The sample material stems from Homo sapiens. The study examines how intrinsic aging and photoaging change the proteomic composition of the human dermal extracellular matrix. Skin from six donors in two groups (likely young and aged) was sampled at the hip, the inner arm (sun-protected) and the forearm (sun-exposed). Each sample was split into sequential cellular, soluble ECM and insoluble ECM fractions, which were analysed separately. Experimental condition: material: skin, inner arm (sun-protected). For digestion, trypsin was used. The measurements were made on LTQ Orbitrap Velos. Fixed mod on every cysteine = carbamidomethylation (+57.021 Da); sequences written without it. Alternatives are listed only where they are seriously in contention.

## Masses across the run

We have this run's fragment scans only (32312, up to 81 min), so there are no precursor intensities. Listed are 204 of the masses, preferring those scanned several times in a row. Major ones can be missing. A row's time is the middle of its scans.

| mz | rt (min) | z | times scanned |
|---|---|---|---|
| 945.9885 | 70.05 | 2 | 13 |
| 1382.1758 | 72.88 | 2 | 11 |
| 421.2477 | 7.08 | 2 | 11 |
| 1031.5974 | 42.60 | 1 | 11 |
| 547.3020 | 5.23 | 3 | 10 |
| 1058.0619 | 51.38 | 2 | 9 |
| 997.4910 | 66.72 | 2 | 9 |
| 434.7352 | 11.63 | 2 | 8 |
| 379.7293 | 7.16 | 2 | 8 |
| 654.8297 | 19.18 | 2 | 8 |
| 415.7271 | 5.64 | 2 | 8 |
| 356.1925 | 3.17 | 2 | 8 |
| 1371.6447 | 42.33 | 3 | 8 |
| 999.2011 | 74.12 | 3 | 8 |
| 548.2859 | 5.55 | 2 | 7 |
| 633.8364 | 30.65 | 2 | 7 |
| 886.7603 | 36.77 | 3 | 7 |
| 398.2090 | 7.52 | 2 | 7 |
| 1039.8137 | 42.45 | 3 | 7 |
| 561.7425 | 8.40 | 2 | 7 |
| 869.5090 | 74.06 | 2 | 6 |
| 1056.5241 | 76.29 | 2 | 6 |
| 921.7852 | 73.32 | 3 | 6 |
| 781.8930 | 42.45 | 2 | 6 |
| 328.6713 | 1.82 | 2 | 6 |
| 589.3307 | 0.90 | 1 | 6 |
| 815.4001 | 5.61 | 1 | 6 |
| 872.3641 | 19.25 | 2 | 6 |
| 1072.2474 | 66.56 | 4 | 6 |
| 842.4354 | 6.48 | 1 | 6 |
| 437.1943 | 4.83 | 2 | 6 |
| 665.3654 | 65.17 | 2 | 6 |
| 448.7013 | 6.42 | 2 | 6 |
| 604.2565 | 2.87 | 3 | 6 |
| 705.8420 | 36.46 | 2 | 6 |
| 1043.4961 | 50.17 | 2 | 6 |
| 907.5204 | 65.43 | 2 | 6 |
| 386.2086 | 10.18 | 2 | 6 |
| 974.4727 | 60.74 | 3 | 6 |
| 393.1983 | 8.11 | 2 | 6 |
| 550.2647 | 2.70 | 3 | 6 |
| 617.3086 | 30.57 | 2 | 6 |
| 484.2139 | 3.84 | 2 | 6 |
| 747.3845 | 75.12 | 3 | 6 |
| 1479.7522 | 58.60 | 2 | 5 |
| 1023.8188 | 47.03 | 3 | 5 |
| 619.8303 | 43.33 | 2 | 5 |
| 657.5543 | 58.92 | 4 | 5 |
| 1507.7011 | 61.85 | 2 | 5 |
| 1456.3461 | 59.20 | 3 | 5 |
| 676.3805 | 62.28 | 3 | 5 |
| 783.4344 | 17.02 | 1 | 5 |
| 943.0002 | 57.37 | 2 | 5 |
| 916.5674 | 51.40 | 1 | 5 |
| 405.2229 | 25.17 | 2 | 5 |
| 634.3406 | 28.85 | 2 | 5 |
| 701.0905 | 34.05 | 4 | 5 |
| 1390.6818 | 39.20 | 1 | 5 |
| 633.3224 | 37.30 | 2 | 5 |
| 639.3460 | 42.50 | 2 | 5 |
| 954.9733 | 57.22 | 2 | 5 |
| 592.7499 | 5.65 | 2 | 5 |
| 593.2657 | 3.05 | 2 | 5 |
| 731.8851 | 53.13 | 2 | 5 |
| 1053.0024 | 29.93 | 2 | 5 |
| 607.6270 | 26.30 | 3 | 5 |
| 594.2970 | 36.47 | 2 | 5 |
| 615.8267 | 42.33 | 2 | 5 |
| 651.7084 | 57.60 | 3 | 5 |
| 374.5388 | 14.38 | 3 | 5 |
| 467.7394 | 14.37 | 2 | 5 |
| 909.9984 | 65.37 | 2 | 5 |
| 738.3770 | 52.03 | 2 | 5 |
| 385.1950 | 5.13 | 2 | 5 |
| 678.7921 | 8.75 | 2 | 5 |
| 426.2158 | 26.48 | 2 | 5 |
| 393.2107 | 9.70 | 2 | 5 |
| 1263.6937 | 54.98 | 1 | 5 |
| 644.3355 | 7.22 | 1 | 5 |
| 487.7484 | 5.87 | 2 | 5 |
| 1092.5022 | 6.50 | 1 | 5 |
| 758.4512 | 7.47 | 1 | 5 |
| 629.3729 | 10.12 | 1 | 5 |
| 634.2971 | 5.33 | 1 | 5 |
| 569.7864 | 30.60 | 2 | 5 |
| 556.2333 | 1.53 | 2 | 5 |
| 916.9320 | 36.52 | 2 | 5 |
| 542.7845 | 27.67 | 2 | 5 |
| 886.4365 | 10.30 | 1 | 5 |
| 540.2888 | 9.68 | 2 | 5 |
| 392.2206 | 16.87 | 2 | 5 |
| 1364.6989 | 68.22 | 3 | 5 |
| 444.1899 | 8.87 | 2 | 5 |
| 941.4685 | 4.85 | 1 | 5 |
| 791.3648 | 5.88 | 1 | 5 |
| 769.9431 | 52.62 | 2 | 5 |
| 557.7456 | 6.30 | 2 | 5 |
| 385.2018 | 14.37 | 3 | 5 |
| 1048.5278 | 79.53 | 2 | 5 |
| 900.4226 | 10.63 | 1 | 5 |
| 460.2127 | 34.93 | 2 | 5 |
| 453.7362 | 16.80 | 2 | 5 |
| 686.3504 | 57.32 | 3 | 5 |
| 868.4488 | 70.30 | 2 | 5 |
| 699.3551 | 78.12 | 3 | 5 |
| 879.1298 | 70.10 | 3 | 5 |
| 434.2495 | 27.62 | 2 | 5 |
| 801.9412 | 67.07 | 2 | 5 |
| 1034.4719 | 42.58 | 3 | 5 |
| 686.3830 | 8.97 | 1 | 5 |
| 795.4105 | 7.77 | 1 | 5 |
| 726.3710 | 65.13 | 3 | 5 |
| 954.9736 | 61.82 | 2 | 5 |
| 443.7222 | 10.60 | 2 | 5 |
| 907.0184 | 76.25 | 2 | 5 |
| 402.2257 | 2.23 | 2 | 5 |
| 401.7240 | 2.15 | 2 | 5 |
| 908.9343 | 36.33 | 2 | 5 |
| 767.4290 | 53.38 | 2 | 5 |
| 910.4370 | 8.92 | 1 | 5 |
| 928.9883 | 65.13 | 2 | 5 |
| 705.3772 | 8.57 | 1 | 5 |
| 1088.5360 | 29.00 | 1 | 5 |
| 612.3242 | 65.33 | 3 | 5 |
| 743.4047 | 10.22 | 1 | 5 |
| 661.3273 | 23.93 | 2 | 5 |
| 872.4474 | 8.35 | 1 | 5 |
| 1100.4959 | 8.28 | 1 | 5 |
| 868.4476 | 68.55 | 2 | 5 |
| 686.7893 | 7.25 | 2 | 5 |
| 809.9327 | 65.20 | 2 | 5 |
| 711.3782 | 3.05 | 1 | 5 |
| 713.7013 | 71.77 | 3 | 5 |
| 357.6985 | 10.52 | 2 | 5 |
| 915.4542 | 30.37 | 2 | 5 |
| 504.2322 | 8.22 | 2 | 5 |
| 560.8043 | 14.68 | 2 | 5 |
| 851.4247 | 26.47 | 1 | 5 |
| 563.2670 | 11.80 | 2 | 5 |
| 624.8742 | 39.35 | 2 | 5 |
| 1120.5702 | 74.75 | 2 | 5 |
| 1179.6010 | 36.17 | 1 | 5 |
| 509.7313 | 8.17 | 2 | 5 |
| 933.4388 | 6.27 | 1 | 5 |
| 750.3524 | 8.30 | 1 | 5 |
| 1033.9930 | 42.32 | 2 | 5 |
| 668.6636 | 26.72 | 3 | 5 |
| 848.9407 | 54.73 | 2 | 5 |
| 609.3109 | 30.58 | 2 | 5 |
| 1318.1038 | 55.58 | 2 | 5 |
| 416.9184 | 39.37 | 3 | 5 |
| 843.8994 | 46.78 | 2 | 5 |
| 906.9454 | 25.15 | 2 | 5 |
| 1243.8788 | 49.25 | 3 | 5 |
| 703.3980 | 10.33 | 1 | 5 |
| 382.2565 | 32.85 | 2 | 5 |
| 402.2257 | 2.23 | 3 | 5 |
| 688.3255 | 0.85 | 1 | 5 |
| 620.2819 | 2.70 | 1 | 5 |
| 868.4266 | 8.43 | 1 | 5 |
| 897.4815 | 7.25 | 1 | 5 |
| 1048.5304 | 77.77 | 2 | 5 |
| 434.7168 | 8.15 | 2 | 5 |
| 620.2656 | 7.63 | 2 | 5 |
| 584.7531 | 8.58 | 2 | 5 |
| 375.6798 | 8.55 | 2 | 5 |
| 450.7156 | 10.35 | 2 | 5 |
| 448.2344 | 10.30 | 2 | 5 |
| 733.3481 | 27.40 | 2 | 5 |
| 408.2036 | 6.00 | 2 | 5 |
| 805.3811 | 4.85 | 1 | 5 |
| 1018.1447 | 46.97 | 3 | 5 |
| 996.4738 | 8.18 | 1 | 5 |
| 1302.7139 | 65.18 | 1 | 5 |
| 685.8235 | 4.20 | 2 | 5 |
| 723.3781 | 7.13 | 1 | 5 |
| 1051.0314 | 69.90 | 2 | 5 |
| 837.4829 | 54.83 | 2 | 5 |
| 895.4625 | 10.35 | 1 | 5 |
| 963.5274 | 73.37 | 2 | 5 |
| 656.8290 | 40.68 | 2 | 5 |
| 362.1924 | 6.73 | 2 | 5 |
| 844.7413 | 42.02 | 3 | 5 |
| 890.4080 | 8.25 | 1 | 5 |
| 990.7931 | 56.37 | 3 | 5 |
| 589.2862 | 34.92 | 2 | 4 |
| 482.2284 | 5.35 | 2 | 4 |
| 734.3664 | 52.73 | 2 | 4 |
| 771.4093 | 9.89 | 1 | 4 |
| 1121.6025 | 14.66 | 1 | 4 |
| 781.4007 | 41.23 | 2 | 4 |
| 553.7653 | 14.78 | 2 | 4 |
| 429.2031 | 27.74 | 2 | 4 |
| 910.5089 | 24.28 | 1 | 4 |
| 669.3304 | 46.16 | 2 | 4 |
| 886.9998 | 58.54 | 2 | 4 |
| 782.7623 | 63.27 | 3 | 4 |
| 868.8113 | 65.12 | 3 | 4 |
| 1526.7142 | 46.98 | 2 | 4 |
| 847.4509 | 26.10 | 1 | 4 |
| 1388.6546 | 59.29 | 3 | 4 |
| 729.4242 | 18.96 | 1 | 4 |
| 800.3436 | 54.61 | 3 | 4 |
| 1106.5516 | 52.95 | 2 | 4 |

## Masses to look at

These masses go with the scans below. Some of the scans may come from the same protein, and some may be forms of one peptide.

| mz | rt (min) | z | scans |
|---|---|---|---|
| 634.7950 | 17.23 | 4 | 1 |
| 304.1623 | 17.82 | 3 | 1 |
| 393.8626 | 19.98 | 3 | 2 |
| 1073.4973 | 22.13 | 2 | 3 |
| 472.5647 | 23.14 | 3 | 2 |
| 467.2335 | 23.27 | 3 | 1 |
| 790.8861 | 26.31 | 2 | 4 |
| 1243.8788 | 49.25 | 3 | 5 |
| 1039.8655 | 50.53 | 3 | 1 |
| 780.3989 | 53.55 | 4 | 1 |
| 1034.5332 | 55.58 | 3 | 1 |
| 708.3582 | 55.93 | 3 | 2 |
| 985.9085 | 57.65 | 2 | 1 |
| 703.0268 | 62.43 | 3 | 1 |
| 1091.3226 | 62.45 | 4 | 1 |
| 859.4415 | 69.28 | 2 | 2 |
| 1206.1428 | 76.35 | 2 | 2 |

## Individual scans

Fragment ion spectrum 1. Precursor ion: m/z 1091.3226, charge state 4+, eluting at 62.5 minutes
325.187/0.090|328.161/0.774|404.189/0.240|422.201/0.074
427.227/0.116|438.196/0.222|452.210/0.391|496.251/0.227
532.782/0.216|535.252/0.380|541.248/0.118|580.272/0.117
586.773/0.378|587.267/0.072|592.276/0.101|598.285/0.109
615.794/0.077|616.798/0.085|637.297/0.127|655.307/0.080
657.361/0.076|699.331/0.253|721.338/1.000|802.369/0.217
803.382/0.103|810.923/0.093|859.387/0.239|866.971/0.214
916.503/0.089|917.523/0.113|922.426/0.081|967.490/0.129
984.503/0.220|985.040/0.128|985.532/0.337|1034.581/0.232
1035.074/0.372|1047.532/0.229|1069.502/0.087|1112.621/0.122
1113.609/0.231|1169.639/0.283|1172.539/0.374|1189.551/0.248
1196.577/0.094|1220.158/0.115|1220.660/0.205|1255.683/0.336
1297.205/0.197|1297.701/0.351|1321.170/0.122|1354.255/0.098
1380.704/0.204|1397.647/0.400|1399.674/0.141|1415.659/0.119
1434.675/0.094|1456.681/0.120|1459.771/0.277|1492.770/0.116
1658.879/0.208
Peak identities:
ion	m/z
y8	967.49
y9^2 +P	532.78
y15^2	866.97
y16^2 +V	916.50
y17^2 +H	985.04
y18^2 +V	1034.58
y20^2 +GV	1112.62
y21^2 +N	1169.64
y22^2 +T	1220.16
y23^2 +A	1255.68
b3 +NNV	328.16
b4 +V	427.23
b9	984.50
b13	1380.70
y9-NH3	1047.53
b5-H2O	496.25
b14-H2O	1459.77
y18^2 13C	1035.07
y22^2 13C	1220.66
Peptide call: NNVVSVNKEPVAEPDIM(ox)ATNGVVHVITNVLQPPANRPQER [high]

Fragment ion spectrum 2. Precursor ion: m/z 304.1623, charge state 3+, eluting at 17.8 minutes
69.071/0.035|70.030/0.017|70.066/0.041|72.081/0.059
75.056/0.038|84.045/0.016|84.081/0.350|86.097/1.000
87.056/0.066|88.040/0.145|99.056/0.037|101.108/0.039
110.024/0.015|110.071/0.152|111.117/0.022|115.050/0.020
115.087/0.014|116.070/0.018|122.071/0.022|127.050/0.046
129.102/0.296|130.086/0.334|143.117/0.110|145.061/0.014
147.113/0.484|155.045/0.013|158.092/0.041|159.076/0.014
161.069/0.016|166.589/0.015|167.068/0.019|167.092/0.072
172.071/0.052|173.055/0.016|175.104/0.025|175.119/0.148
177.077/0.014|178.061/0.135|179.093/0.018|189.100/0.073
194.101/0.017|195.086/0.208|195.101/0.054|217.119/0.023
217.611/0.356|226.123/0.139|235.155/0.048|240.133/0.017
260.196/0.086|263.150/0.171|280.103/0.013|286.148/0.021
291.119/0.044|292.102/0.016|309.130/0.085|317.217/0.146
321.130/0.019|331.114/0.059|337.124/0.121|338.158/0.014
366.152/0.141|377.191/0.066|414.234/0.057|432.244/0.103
Peak identities:
ion	m/z
y1 +K	147.11
y2 +L	260.20
y3 +G	317.22
y4 +D	432.24
b2 +GH	195.09
b3 +N	309.13
b4 +G	366.15
y1-H2O	129.10
y1-NH3	130.09
y4-H2O	414.23
b2-H2O	177.08
b3-H2O	291.12
b3-NH3	292.10
a2	167.09
a4	338.16
int DG-CO	145.06
int NG	172.07
int DG	173.06
imm(K-NH3)	84.08
imm(L/I)	86.10
imm(N)	87.06
imm(D)	88.04
imm(K)	101.11
imm(H)	110.07
Peptide call: GHNGLDGLK [very high]

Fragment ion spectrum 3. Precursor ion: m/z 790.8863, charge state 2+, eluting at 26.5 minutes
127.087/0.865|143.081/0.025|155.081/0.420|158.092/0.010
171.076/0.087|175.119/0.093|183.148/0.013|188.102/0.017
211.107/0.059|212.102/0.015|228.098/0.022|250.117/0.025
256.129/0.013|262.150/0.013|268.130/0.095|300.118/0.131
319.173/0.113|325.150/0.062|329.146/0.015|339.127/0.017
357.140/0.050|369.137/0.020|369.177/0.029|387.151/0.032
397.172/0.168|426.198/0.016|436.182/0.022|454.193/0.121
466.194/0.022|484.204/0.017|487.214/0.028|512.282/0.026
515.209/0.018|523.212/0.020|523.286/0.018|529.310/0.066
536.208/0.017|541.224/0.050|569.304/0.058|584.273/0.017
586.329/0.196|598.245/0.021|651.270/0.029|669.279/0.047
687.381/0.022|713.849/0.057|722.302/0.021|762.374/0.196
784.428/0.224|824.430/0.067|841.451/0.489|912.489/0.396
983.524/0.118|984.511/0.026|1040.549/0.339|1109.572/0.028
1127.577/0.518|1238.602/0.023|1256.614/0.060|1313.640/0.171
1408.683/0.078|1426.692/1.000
Peak identities:
ion	m/z
y1 +R	175.12
y2 +S	262.15
y3 +G	319.17
y5 +PI	529.31
y6 +G	586.33
y7 +T	687.38
y8 +P	784.43
y9 +G	841.45
y10 +A	912.49
y11 +A	983.52
y12 +G	1040.55
y13 +S	1127.58
y14 +E	1256.61
y15 +G	1313.64
y16 +P(ox)	1426.69
y16^2	713.85
y17^2 +P	762.37
b2 +GP	155.08
b3 +P(ox)	268.13
b4 +G	325.15
b5 +E	454.19
b6 +S	541.22
b7 +G	598.25
b8 +A	669.28
y1-NH3	158.09
y5-NH3	512.28
y6-NH3	569.30
y9-NH3	824.43
y13-H2O	1109.57
y14-H2O	1238.60
y16-H2O	1408.68
b3-H2O	250.12
b5-H2O	436.18
b6-H2O	523.21
b8-H2O	651.27
b9-H2O	722.30
a2	127.09
a5	426.20
int AA	143.08
int P(ox)G	171.08
int PP(ox)	211.11
int GPT	256.13
int P(ox)GE	300.12
int P(ox)GES	387.15
int PP(ox)GE	397.17
int PP(ox)GES	484.20
int P(ox)GESGA	515.21
int PTGPIG	523.29
Peptide call: GPP(ox)GESGAAGPTGPIGSR [high]

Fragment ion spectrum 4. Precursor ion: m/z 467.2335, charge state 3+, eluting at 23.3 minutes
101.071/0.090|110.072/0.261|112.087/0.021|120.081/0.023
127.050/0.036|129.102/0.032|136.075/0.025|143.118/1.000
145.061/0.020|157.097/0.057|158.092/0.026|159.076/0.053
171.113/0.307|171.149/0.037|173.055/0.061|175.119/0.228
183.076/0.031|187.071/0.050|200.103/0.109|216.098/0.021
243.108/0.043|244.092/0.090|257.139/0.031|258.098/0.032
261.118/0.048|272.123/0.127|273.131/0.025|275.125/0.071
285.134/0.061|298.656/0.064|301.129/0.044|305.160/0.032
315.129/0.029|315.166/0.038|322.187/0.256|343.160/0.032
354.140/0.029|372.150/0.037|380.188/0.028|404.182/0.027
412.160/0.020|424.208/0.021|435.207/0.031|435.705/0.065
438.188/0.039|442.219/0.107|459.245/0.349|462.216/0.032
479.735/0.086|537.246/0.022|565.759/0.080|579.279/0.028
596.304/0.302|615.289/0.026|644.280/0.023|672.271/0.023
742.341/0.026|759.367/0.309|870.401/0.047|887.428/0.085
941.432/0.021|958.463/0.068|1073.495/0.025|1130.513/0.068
Peak identities:
ion	m/z
y1 +R	175.12
y2 +F	322.19
y3 +H	459.25
y4 +H	596.30
y4^2	298.66
y5 +Y	759.37
y5^2	380.19
y6 +Q	887.43
y7 +A	958.46
y7^2	479.74
y8 +D	1073.50
y8^2	537.25
y9 +G	1130.51
y9^2	565.76
y10^2 +V	615.29
b2 +AV	171.11
y1-NH3	158.09
y2-NH3	305.16
y3-NH3	442.22
y4-NH3	579.28
y5-NH3	742.34
y6-NH3	870.40
y6-NH3^2	435.71
a2	143.12
int VG-CO	129.10
int GD-CO	145.06
int VG	157.10
int DA-CO	159.08
int GD	173.06
int DA	187.07
int AQ	200.10
int GDA	244.09
int HF-CO	257.14
int VGD	272.12
int HH	275.13
int HF	285.13
int YH	301.13
int DAQ	315.13
int VGDA	343.16
int GDAQ	372.15
int YHH	438.19
imm(Q)	101.07
imm(H)	110.07
imm(R-NH3)	112.09
imm(F)	120.08
imm(Y)	136.08
Peptide call: AVVGDAQYHHFR [very high]

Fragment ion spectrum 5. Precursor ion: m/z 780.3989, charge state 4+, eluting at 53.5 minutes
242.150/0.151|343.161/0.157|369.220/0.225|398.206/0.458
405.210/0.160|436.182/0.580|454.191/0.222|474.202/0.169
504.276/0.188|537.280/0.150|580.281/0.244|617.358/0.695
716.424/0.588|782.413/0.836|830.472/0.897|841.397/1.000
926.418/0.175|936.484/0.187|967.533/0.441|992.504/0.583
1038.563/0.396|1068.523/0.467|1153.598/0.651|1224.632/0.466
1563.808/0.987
Peak identities:
ion	m/z
y3 +TER	405.21
y4 +V	504.28
y5 +I	617.36
y6 +V	716.42
y7 +N	830.47
y8 +H	967.53
y9 +A	1038.56
y10 +N(deam)	1153.60
y11 +A	1224.63
y14 +PEL	1563.81
y14^2	782.41
int IQ	242.15
int PTSG	343.16
Peptide call: VIQPTSGM(ox)IGSLSMHPELAN(deam)AHNVIVTER [very low]; or VIQPTSGMIGSLSM(ox)HPELAN(deam)AHNVIVTER [very low]; or VIQP(ox)TSGMIGSLSMHPELAN(deam)AHNVIVTER [very low]
The peaks do not settle the modification site.

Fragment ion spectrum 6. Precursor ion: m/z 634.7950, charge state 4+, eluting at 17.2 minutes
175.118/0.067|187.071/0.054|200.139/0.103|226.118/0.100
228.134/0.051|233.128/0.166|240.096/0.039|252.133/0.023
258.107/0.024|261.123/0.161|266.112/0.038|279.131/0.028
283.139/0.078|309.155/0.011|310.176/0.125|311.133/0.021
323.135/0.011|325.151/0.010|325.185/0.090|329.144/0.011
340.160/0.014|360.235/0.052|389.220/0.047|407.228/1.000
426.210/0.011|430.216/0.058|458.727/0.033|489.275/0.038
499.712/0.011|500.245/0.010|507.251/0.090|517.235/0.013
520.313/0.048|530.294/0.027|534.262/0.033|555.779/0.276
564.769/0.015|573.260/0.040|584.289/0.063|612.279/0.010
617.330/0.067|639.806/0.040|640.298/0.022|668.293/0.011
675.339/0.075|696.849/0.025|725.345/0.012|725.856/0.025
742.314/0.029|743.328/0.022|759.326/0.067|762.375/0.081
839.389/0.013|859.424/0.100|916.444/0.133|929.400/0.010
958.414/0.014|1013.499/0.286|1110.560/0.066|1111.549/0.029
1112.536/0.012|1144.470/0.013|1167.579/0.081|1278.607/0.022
Peak identities:
ion	m/z
y1 +R	175.12
y3 +GK	360.24
y4 +E	489.28
y6 +GE	675.34
y7 +S	762.38
y8 +P	859.42
y8^2	430.22
y9 +G	916.44
y9^2	458.73
y10 +P	1013.50
y10^2	507.25
y11 +P	1110.56
y11^2	555.78
y12 +G	1167.58
y12^2	584.29
y14^2 +PQ	696.85
b2 +GE	187.07
b6	573.26
b8 +GE	759.33
b10 +P(ox)G	929.40
b13 +SAG	1144.47
y13-NH3	1278.61
y13-NH3^2	639.81
b7-H2O	612.28
b11-H2O^2	499.71
int PQ	226.12
int P(ox)GS-H2O	240.10
int GPP	252.13
int P(ox)GS	258.11
int GPQ	283.14
int GPPG	309.16
int P(ox)GSA	329.14
int GPQG	340.16
int PQGPPG	534.26
Peptide call: GESGNKGEP(ox)GSAGPQGPPGPSGEEGKR [moderate]

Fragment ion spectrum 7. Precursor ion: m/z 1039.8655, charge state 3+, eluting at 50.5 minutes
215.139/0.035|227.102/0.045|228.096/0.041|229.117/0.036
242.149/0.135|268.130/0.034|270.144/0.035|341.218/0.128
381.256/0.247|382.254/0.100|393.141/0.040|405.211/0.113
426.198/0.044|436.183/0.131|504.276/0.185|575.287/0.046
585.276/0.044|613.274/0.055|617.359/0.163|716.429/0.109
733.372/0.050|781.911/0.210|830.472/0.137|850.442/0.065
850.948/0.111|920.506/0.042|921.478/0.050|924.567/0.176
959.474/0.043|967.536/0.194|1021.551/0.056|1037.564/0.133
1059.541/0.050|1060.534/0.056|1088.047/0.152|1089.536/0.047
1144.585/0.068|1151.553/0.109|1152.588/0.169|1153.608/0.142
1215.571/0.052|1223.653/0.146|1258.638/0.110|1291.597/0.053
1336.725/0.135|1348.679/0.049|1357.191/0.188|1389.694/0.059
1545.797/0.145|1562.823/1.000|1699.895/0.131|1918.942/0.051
Peak identities:
ion	m/z
y3 +TER	405.21
y4 +V	504.28
y5 +I	617.36
y6 +V	716.43
y7 +N	830.47
y8 +H	967.54
y11 +ANA	1223.65
y12 +L	1336.73
y14 +PE	1562.82
y14^2	781.91
y15 +H	1699.90
y15^2	850.44
y17^2 +SM	959.47
y19^2 +SL	1059.54
y20^2 +G	1088.05
b3 +VIQ	341.22
b22^2	1144.59
b26^2	1357.19
y9-NH3	1021.55
y14-NH3	1545.80
b26-NH3^2	1348.68
int PE	227.10
int IQ	242.15
int TSGM(ox)	393.14
y15^2 13C	850.95
Peptide call: VIQPTSGM(ox)IGSLSMHPELANAHNVIVTER [very high]

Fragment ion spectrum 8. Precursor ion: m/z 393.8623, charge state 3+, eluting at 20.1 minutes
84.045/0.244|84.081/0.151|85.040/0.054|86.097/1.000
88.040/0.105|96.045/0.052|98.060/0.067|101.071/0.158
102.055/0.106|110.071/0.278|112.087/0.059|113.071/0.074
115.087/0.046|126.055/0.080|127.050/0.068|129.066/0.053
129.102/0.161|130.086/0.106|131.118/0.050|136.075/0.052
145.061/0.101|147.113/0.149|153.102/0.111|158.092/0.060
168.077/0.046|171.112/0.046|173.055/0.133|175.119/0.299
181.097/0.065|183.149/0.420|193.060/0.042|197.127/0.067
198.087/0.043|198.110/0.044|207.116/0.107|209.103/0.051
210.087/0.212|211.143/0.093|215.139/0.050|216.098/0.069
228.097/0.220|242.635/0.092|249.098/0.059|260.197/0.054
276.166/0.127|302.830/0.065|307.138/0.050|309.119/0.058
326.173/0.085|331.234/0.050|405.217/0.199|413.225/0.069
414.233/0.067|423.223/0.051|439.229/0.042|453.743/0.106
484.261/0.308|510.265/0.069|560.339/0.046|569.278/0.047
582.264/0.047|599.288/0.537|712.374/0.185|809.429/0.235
Peak identities:
ion	m/z
y1 +R	175.12
y2 +T	276.17
y3 +H	413.23
y3^2	207.12
y4 +A	484.26
y4^2	242.64
y5 +D	599.29
y6 +I	712.37
y7 +P	809.43
y7^2	405.22
y8^2 +P	453.74
y8^3	302.83
b2 +DG	173.06
y1-NH3	158.09
y3-H2O^2	198.11
y5-NH3	582.26
a1	88.04
a2	145.06
int PI-CO	183.15
int AH	209.10
int PI	211.14
int PID	326.17
int PPID	423.22
imm(L/I)	86.10
imm(H)	110.07
imm(R-NH3)	112.09
Peptide call: DGTPPIDAHTR [very high]

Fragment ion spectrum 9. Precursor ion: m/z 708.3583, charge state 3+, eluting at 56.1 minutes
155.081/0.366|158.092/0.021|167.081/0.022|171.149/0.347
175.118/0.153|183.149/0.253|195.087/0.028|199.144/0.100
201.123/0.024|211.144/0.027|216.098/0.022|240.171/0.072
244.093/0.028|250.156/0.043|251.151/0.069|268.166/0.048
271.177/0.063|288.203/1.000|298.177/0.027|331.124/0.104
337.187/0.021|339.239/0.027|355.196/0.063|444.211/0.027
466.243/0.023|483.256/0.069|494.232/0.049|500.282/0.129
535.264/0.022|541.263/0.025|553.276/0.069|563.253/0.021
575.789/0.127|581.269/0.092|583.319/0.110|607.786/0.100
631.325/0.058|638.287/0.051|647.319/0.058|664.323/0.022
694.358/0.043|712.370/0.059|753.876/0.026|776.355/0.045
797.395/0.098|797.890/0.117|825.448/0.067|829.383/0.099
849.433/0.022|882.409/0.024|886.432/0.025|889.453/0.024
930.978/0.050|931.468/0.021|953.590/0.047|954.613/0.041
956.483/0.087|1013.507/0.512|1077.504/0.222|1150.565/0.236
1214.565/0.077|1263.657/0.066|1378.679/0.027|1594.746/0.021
Peak identities:
ion	m/z
y1 +R	175.12
y2 +L	288.20
y4 +PD	500.28
y5 +M(ox)	647.32
y6 +E	776.36
y9 +GML	1077.50
y10 +H	1214.57
y10^2	607.79
y11^2 +L	664.32
y15^2	829.38
b2 +VV	199.14
y1-NH3	158.09
y2-NH3	271.18
y4-NH3	483.26
y5-CH4SO	583.32
y7-CH4SO	825.45
y8-CH4SO	956.48
y9-CH4SO	1013.51
y10-CH4SO	1150.57
y10-CH4SO^2	575.79
y11-CH4SO	1263.66
y12-CH4SO	1378.68
a2	171.15
int GP	155.08
int PI-CO	183.15
int HG	195.09
int IS	201.12
int PI	211.14
int SGA	216.10
int GAD	244.09
int LH	251.15
int GPI	268.17
int PIS	298.18
int SGAD	331.12
int GPIS	355.20
int PISGAD	541.26
Peptide call: VVGPISGADLHGMLEM(ox)PDLR [very high]

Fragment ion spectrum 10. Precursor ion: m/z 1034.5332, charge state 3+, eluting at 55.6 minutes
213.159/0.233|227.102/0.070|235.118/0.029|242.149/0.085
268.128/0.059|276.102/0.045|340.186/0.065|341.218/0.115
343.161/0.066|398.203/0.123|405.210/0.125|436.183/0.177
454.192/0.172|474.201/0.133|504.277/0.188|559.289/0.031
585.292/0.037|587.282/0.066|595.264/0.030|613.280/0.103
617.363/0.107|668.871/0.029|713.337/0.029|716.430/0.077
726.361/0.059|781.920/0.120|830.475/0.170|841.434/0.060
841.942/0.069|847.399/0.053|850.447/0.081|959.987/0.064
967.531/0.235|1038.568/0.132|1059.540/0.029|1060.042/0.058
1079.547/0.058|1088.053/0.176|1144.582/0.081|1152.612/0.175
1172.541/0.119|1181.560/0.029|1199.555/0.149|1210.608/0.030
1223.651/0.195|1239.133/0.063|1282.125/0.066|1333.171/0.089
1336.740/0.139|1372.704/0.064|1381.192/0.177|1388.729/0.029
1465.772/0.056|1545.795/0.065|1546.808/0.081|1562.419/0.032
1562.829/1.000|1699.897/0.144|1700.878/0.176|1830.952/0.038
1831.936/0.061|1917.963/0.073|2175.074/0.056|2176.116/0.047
Against scan 7, this peptide measures about 16.00 Da lighter. Shared peaks include scan 7's y11, y12, y14, y14^2, y15, y15^2, y19^2 and y20^2.
Peak identities:
ion	m/z
y3 +TER	405.21
y4 +V	504.28
y5 +I	617.36
y6 +V	716.43
y7 +N	830.48
y8 +H	967.53
y9 +A	1038.57
y10 +N	1152.61
y11 +A	1223.65
y12 +L	1336.74
y12^2	668.87
y13 +E	1465.77
y14 +P	1562.83
y14^2	781.92
y15 +H	1699.90
y15^2	850.45
y17 +SM	1917.96
y19^2 +SL	1059.54
y20 +G	2175.07
y20^2	1088.05
y21^2 +I	1144.58
y26^2	1381.19
b2 +VI	213.16
b3 +Q	341.22
y14-NH3	1545.80
y15-H2O^2	841.43
y15-NH3^2	841.94
y20-NH3^2	1079.55
int PE	227.10
int HP	235.12
int IQ	242.15
int SGM	276.10
int PEL	340.19
int PTSG	343.16
int PTSGM	474.20
int PTSGMI	587.28
y19^2 13C	1060.04
y14-NH3 13C	1546.81
Peptide call: VIQPTSGMIGSLSMHPELANAHNVIVTER [very high]

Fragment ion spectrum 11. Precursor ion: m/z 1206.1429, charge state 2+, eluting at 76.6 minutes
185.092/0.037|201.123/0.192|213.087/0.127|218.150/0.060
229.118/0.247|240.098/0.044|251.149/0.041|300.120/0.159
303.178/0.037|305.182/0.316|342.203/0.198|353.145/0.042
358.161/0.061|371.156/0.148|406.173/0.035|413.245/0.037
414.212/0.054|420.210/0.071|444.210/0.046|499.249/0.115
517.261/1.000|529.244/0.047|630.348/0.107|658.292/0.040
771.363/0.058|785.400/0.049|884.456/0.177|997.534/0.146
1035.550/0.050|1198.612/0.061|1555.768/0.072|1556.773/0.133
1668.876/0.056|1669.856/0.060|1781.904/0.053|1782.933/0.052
Peak identities:
ion	m/z
y2 +AK	218.15
y3 +S	305.18
y4 +D	420.21
y5 +P	517.26
y6 +I	630.35
b2 +DI	229.12
b3 +L	342.20
b4 +A	413.25
b8	785.40
b10 +IH	1035.55
b11 +Y	1198.61
b14 +IDE	1555.77
b15 +L	1668.88
b16 +L	1781.90
y5-H2O	499.25
a2	201.12
int PD-CO	185.09
int PD	213.09
int IH	251.15
int PDS	300.12
int IDE	358.16
int PDSA	371.16
int IHY	414.21
int HYID	529.24
b14 13C	1556.77
Peptide call: DILATN(deam)GVIHYIDELLIPDSAK [high]

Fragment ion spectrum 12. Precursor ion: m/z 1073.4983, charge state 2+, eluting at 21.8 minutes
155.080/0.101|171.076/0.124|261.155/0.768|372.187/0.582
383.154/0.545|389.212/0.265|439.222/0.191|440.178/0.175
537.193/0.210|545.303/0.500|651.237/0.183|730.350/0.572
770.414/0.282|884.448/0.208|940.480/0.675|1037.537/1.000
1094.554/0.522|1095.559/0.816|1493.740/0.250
Peak identities:
ion	m/z
y3 +GGK	261.16
y4 +Q	389.21
y6 +GV	545.30
y8 +PQ	770.41
y10 +P(ox)G	940.48
y11 +P	1037.54
y12 +G	1094.55
y4-NH3	372.19
int GP	155.08
int P(ox)G	171.08
int P(ox)GPD	383.15
int P(ox)GPDG	440.18
Peptide call: GAP(ox)GPDGNNGAQGPP(ox)GPQGVQGGK [very low]

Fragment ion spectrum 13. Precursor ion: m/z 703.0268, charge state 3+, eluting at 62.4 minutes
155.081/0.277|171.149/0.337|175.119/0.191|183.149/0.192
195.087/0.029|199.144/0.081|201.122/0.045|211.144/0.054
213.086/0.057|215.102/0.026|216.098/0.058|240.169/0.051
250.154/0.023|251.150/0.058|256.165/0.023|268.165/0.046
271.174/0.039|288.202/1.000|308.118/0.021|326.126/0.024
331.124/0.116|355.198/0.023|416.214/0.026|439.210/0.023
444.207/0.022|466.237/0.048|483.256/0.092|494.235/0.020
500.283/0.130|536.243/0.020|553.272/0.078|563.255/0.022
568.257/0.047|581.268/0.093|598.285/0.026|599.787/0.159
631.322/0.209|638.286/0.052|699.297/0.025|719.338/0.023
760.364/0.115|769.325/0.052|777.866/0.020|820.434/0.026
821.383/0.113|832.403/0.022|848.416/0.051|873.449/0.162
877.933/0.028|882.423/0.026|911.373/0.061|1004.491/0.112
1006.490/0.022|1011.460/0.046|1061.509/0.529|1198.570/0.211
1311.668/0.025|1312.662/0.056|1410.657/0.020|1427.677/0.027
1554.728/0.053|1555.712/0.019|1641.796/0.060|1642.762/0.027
Against scan 9, this peptide measures about 15.99 Da lighter. Recurring here: scan 9's b2, y1, y2 and y4. Shifted by that mass, divided by the ion's charge: scan 9's y5 to 631.32, y6 to 760.36, y9 to 1061.51, y10 to 1198.57, y10^2 to 599.79.
Peak identities:
ion	m/z
y1 +R	175.12
y2 +L	288.20
y4 +PD	500.28
y5 +M	631.32
y6 +E	760.36
y7 +L	873.45
y8 +M	1004.49
y9 +G	1061.51
y10 +H	1198.57
y10^2	599.79
y14	1554.73
y14^2	777.87
y15^2 +S	821.38
y16^2 +I	877.93
b2 +VV	199.14
b3 +G	256.17
y2-NH3	271.17
y4-NH3	483.26
y8-NH3^2	494.24
a2	171.15
int GP	155.08
int PI-CO	183.15
int HG	195.09
int IS	201.12
int PI	211.14
int PD	213.09
int SGA	216.10
int LH	251.15
int GPI	268.17
int HGM	326.13
int SGAD	331.12
int GPIS	355.20
int LHGM	439.21
Peptide call: VVGPISGADLHGMLEMPDLR [very high]

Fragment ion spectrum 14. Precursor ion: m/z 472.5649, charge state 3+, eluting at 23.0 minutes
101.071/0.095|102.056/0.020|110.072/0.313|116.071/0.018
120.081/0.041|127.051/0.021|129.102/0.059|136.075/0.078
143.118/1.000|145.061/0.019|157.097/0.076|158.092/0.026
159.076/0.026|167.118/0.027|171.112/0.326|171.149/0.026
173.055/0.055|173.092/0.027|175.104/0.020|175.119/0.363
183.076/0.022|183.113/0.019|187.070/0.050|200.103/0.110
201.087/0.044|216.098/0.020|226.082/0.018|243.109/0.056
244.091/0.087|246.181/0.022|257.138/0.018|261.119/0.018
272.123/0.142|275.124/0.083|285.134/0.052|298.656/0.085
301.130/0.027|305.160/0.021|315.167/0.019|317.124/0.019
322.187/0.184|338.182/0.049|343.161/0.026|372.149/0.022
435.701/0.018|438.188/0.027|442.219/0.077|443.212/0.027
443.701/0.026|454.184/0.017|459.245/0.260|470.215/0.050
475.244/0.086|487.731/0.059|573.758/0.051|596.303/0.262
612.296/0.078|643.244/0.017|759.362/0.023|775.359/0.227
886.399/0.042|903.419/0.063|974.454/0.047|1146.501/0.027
Peak identities:
ion	m/z
y1 +R	175.12
y2 +F	322.19
y3 +H	459.25
y4 +H(ox)	612.30
y5 +Y	775.36
y6 +Q	903.42
y7 +A	974.45
y7^2	487.73
y9 +GD	1146.50
y9^2	573.76
b2 +AV	171.11
y1-NH3	158.09
y2-NH3	305.16
y3-NH3	442.22
y6-NH3	886.40
y6-NH3^2	443.70
b9-H2O^2	470.22
a2	143.12
int VG-CO	129.10
int GD-CO	145.06
int VG	157.10
int DA-CO	159.08
int GD	173.06
int DA	187.07
int AQ	200.10
int GDA	244.09
int HF-CO	257.14
int VGD	272.12
int HF	285.13
int YH(ox)	317.12
int VGDA	343.16
int GDAQ	372.15
int H(ox)HF	438.19
int YH(ox)H	454.18
imm(Q)	101.07
imm(H)	110.07
imm(F)	120.08
imm(Y)	136.08
Peptide call: AVVGDAQYH(ox)HFR [low]

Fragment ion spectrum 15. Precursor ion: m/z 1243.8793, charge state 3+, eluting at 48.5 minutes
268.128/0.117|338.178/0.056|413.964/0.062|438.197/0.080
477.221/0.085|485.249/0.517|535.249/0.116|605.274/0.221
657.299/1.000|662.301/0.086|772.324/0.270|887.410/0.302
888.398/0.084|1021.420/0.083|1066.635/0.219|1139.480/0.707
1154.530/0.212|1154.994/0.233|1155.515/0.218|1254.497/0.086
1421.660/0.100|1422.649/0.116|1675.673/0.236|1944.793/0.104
Peak identities:
ion	m/z
y2 +YR	338.18
y3 +F	485.25
y5 +GD	657.30
y6 +D	772.32
y9 +FGY	1139.48
y10 +D	1254.50
y15	1675.67
y18 +P(ox)GV	1944.79
y19^2 +P	1021.42
y22^2 +P(ox)PG	1154.99
b5	477.22
b6 +Q	605.27
b7 +G	662.30
b10 +PAG	887.41
b13 +PP(ox)G	1154.53
b16 +P(ox)PG	1421.66
int GPP(ox)	268.13
int P(ox)GP(ox)PG	438.20
int PP(ox)GP(ox)PG	535.25
Peptide call: GPQGHQGPAGPP(ox)GP(ox)PGP(ox)PGPP(ox)GVSGGGYDFGYDGDFYR [very low]; or GPQGHQGPAGP(ox)PGPP(ox)GP(ox)PGPP(ox)GVSGGGYDFGYDGDFYR [very low]; or GPQGHQGPAGP(ox)PGP(ox)PGPP(ox)GPP(ox)GVSGGGYDFGYDGDFYR [very low]
The peaks do not settle the modification site.

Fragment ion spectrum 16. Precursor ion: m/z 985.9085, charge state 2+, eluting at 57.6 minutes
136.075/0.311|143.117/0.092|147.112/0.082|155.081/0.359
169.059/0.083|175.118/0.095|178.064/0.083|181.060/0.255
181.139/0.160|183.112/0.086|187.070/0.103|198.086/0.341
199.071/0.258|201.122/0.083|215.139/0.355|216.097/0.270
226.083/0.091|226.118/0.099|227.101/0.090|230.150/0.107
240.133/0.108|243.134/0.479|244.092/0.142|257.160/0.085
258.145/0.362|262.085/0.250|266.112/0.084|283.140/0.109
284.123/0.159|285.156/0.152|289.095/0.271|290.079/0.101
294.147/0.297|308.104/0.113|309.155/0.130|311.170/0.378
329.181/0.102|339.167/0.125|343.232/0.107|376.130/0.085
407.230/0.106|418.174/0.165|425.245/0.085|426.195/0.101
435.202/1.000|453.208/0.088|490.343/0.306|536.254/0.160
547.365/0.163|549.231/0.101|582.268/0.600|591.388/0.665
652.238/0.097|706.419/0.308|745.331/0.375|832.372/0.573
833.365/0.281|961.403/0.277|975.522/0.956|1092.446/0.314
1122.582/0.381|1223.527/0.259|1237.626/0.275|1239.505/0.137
Peak identities:
ion	m/z
y1 +K	147.11
y3 +CQ	435.20
y4 +F	582.27
y5 +Y	745.33
y7 +ES	961.40
y8 +M	1092.45
y9 +F	1239.51
b2 +EG	187.07
b3 +G	244.09
y2-H2O	257.16
y2-NH3	258.15
y3-NH3	418.17
b2-H2O	169.06
b3-H2O	226.08
b4-H2O	339.17
b5-H2O	453.21
a3	216.10
int GLN	285.16
int NM(ox)N	376.13
imm(Y)	136.08
Peptide call: EGGLNM(ox)NFMESYFCQK [very high]

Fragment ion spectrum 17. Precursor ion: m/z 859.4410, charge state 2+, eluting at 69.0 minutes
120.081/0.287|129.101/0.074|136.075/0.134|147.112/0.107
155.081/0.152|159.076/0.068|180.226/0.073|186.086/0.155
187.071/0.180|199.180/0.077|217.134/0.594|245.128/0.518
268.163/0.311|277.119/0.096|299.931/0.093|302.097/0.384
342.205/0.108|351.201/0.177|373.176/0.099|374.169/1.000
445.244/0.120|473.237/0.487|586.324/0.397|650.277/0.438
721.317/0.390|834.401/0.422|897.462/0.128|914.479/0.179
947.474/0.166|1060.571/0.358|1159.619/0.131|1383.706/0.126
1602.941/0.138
Peak identities:
ion	m/z
y1 +K	147.11
y3 +GF	351.20
y6 +SD(-h2o)D	650.28
y7 +A	721.32
y8 +I	834.40
y9 +I	947.47
y10 +L	1060.57
y11 +V	1159.62
b2 +GQ	186.09
y1-H2O	129.10
int PFE	374.17
int PFEV	473.24
int PFEVL	586.32
imm(F)	120.08
Peptide call: GQPFEVLIIASD(-h2o)DGFK [low]; or GQPFEVLIIASDD(-h2o)GFK [low]; or GQPFEVLIIAS(-h2o)DDGFK [very low]
The peaks do not settle the modification site.

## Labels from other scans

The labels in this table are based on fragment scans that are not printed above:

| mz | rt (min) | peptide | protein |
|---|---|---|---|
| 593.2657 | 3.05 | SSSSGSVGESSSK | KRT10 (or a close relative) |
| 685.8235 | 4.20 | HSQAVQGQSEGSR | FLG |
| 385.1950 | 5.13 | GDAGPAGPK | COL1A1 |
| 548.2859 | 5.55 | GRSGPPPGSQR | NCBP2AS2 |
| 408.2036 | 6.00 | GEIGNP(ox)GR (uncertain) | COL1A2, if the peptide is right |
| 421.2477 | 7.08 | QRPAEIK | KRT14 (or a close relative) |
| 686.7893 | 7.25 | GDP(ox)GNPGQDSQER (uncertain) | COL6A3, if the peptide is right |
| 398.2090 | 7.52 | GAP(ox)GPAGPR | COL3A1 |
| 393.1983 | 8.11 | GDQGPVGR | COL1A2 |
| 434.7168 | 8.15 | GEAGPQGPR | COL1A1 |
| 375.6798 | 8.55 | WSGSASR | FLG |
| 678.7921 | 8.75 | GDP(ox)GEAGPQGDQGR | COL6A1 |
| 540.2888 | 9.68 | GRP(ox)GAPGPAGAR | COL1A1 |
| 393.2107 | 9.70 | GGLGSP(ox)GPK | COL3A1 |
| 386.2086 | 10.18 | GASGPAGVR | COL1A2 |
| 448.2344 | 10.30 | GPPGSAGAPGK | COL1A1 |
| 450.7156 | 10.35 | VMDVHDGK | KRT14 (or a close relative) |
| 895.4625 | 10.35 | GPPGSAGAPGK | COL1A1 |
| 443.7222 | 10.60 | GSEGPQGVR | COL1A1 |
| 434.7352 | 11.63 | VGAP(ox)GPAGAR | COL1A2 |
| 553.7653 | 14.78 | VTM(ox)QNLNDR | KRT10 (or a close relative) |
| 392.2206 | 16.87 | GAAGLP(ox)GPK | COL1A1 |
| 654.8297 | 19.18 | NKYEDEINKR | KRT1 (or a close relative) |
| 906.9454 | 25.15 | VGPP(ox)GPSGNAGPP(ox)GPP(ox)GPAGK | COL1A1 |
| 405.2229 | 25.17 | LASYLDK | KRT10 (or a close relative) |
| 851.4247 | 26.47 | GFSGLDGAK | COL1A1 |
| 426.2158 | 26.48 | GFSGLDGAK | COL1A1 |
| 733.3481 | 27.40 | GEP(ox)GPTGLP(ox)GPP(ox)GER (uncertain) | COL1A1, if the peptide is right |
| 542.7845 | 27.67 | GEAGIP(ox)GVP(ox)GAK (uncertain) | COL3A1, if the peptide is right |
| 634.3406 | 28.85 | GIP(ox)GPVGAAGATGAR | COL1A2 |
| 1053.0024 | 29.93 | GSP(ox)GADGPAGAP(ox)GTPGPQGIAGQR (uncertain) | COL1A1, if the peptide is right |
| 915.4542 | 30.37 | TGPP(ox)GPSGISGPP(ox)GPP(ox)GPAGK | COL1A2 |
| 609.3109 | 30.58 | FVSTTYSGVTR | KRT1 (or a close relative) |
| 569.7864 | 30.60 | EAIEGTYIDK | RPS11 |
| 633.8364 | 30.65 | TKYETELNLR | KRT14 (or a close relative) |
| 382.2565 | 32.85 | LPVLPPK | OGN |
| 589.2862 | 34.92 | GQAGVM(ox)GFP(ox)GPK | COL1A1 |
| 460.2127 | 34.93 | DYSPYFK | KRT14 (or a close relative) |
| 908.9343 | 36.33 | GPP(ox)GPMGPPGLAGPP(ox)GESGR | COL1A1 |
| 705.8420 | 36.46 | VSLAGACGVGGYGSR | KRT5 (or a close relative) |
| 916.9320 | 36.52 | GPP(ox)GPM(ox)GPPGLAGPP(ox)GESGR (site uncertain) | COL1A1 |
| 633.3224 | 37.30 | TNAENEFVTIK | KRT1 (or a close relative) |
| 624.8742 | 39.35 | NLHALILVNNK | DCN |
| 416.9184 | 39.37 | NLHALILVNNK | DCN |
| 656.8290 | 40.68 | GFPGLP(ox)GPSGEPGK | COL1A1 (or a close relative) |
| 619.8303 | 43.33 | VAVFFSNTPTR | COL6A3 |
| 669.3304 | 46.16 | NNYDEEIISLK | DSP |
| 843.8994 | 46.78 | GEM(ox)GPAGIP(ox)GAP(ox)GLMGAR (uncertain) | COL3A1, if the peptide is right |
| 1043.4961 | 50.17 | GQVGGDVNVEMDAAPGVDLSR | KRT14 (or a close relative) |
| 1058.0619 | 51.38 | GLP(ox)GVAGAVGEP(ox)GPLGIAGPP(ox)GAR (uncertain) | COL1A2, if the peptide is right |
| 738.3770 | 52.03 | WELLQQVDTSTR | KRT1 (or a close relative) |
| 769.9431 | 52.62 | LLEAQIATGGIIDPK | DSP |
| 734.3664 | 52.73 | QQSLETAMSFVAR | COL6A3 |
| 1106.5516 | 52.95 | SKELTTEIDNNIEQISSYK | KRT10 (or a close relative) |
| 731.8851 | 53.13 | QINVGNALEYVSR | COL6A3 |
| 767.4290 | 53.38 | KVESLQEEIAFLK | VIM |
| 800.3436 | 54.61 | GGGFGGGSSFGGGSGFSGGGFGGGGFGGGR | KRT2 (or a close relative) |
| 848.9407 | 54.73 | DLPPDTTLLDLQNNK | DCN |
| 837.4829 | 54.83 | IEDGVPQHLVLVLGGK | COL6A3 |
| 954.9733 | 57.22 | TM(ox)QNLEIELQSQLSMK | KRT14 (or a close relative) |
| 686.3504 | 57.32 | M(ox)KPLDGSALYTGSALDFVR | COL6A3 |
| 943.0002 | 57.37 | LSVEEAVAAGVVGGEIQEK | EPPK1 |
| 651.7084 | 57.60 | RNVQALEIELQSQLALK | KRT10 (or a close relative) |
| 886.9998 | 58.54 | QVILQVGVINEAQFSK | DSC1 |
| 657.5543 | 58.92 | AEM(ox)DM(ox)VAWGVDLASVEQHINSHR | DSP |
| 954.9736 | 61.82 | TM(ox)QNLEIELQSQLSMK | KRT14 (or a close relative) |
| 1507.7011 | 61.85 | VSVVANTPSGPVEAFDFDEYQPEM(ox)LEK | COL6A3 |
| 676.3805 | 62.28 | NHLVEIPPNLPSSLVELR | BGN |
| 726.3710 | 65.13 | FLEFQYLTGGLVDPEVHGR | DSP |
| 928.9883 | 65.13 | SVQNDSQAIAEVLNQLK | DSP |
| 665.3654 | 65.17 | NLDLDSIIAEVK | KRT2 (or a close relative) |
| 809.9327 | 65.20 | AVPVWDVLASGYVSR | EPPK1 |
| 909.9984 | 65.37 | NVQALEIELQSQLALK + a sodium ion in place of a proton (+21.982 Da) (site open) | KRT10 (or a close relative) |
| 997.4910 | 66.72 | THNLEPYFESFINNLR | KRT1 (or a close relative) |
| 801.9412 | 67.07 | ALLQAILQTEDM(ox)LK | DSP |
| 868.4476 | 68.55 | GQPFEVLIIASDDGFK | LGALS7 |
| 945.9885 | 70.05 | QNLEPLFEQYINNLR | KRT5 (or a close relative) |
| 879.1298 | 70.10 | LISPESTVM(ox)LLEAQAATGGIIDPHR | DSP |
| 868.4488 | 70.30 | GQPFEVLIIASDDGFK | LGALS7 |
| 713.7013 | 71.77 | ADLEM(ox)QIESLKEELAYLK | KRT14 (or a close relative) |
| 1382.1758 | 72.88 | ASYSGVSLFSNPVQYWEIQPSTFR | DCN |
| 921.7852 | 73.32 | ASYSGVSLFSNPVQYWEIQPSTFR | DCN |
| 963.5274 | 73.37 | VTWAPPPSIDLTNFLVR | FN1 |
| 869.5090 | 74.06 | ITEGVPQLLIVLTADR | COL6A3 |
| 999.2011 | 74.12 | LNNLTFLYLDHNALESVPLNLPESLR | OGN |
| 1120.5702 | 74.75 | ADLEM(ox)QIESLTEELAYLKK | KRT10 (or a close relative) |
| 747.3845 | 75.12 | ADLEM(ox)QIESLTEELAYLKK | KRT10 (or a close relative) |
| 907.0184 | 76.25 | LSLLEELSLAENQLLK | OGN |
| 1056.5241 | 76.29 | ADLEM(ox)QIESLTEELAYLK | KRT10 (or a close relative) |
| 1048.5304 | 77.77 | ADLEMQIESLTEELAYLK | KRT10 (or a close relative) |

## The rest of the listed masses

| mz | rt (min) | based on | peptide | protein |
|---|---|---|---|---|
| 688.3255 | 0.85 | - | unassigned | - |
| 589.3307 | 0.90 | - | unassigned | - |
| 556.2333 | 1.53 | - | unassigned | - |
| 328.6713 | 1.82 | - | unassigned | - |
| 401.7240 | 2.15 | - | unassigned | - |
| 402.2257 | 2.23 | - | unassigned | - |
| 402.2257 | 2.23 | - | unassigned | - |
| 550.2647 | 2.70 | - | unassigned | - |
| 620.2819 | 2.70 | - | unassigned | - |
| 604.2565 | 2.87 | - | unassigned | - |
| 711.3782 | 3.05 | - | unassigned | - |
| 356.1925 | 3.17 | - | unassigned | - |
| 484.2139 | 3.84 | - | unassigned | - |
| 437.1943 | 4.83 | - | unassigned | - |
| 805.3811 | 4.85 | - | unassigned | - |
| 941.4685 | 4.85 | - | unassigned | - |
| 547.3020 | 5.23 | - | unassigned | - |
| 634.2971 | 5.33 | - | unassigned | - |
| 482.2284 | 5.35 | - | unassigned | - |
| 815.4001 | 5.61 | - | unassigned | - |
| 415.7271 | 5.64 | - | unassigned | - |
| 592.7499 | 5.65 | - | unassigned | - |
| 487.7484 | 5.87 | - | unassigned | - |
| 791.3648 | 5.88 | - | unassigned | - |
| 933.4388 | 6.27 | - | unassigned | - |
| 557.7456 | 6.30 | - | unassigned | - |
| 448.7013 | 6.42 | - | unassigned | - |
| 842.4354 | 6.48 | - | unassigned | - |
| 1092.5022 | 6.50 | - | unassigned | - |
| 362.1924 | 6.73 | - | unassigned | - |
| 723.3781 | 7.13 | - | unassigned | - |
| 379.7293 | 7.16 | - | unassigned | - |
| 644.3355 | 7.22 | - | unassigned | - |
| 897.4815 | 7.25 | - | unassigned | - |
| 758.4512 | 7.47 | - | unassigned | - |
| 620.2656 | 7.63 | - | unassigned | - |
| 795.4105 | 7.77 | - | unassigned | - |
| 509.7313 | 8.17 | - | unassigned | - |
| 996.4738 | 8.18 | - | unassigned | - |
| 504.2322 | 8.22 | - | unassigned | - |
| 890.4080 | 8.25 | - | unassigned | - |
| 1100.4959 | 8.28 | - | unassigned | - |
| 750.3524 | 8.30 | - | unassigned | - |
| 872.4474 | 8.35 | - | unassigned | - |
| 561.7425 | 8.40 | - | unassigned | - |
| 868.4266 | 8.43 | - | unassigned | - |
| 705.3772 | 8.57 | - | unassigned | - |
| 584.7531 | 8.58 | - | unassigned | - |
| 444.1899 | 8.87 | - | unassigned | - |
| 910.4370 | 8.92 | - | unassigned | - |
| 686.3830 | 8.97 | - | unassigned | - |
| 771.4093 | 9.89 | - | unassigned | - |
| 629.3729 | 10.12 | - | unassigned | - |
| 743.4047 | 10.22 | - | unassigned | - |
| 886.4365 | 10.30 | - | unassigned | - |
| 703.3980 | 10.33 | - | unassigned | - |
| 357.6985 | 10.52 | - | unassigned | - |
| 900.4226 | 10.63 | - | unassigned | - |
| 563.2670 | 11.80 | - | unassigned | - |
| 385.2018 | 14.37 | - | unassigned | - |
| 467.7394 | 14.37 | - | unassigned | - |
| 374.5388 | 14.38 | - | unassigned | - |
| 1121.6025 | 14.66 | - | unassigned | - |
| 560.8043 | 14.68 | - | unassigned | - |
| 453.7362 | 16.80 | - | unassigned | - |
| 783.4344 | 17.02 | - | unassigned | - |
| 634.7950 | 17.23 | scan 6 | GESGNKGEP(ox)GSAGPQGPPGPSGEEGKR (uncertain) | COL1A2, if the peptide is right |
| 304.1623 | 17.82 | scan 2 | GHNGLDGLK | COL1A2 |
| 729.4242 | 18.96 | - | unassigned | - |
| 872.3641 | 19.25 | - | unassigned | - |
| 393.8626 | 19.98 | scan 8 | DGTPPIDAHTR | TGFBI |
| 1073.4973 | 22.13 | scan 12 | GAP(ox)GPDGNNGAQGPP(ox)GPQGVQGGK (only a guess) | COL1A2, if the peptide is right |
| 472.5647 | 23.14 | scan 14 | AVVGDAQYH(ox)HFR (only a guess) | LGALS7, if the peptide is right |
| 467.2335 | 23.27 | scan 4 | AVVGDAQYHHFR | LGALS7 |
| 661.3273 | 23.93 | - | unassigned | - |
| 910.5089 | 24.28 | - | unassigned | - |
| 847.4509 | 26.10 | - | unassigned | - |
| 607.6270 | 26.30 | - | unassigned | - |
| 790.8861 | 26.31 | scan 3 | GPP(ox)GESGAAGPTGPIGSR | COL1A2 |
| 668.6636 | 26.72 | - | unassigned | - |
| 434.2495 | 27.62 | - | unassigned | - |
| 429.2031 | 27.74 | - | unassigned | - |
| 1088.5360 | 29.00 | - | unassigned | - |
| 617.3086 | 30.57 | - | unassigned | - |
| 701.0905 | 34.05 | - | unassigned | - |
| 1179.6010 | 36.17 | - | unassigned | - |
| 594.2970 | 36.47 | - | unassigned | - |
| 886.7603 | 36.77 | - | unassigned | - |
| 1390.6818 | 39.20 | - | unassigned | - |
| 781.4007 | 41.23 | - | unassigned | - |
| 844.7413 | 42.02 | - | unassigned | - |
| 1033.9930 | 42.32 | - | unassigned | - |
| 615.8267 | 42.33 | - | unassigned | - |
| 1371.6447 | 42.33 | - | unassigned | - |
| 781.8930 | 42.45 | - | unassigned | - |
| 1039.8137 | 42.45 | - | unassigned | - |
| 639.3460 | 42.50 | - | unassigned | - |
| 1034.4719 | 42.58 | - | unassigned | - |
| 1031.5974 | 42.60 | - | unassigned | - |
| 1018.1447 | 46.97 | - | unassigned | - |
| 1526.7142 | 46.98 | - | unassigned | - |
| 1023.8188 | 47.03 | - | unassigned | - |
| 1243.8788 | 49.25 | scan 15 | GPQGHQGPAGPP(ox)GP(ox)PGP(ox)PGPP(ox)GVSGGGYDFGYDGDFYR (only a guess) | COL1A2, if the peptide is right |
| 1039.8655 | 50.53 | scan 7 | VIQPTSGM(ox)IGSLSMHPELANAHNVIVTER | DSG1 |
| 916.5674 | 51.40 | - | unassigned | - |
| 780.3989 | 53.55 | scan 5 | VIQPTSGM(ox)IGSLSMHPELAN(deam)AHNVIVTER (site uncertain) | DSG1 |
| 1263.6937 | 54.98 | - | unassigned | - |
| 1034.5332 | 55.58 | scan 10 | VIQPTSGMIGSLSMHPELANAHNVIVTER | DSG1 |
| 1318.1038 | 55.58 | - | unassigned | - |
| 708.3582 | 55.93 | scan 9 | VVGPISGADLHGMLEM(ox)PDLR | DSG1 |
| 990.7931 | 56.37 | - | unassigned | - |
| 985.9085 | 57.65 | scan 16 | EGGLNM(ox)NFMESYFCQK | DSG1 |
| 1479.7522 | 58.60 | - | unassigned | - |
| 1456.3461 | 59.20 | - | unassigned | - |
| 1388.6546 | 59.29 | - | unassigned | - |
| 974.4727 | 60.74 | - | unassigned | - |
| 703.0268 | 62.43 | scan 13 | VVGPISGADLHGMLEMPDLR | DSG1 |
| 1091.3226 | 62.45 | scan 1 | NNVVSVNKEPVAEPDIM(ox)ATNGVVHVITNVLQPPANRPQER | TGFBI |
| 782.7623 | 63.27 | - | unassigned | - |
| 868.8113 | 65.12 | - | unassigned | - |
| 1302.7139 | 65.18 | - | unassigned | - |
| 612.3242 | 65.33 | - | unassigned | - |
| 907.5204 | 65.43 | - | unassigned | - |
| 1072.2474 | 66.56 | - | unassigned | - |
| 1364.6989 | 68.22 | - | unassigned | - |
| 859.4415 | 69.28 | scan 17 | GQPFEVLIIASD(-h2o)DGFK (site uncertain) | LGALS7 |
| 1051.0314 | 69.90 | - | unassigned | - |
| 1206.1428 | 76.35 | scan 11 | DILATN(deam)GVIHYIDELLIPDSAK | TGFBI |
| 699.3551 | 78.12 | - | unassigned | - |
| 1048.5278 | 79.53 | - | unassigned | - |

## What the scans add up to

- Scans 1, 8 and 11: 3 peptides of Transforming growth factor-beta-induced protein ig-h3 (TGFBI, Q15582). These scans cover residues 356-377, 422-432 and 603-642 of its 683 residues.
- Scans 2 and 3: 2 peptides of Collagen alpha-2(I) chain (COL1A2, P08123). These scans cover residues 181-189 and 592-609 of its 1366 residues. Scans 6, 12 and 15 may belong here too.
- Scans 4 and 17: 2 peptides of Galectin-7 (LGALS7, P47929). These scans cover residues 84-111 of its 136 residues. Scan 14 may belong here too.
- Scans 5, 7, 9, 10, 13 and 16: 3 peptides of Desmoglein-1 (DSG1, Q02413). These scans cover residues 686-701, 868-887 and 926-954 of its 1049 residues.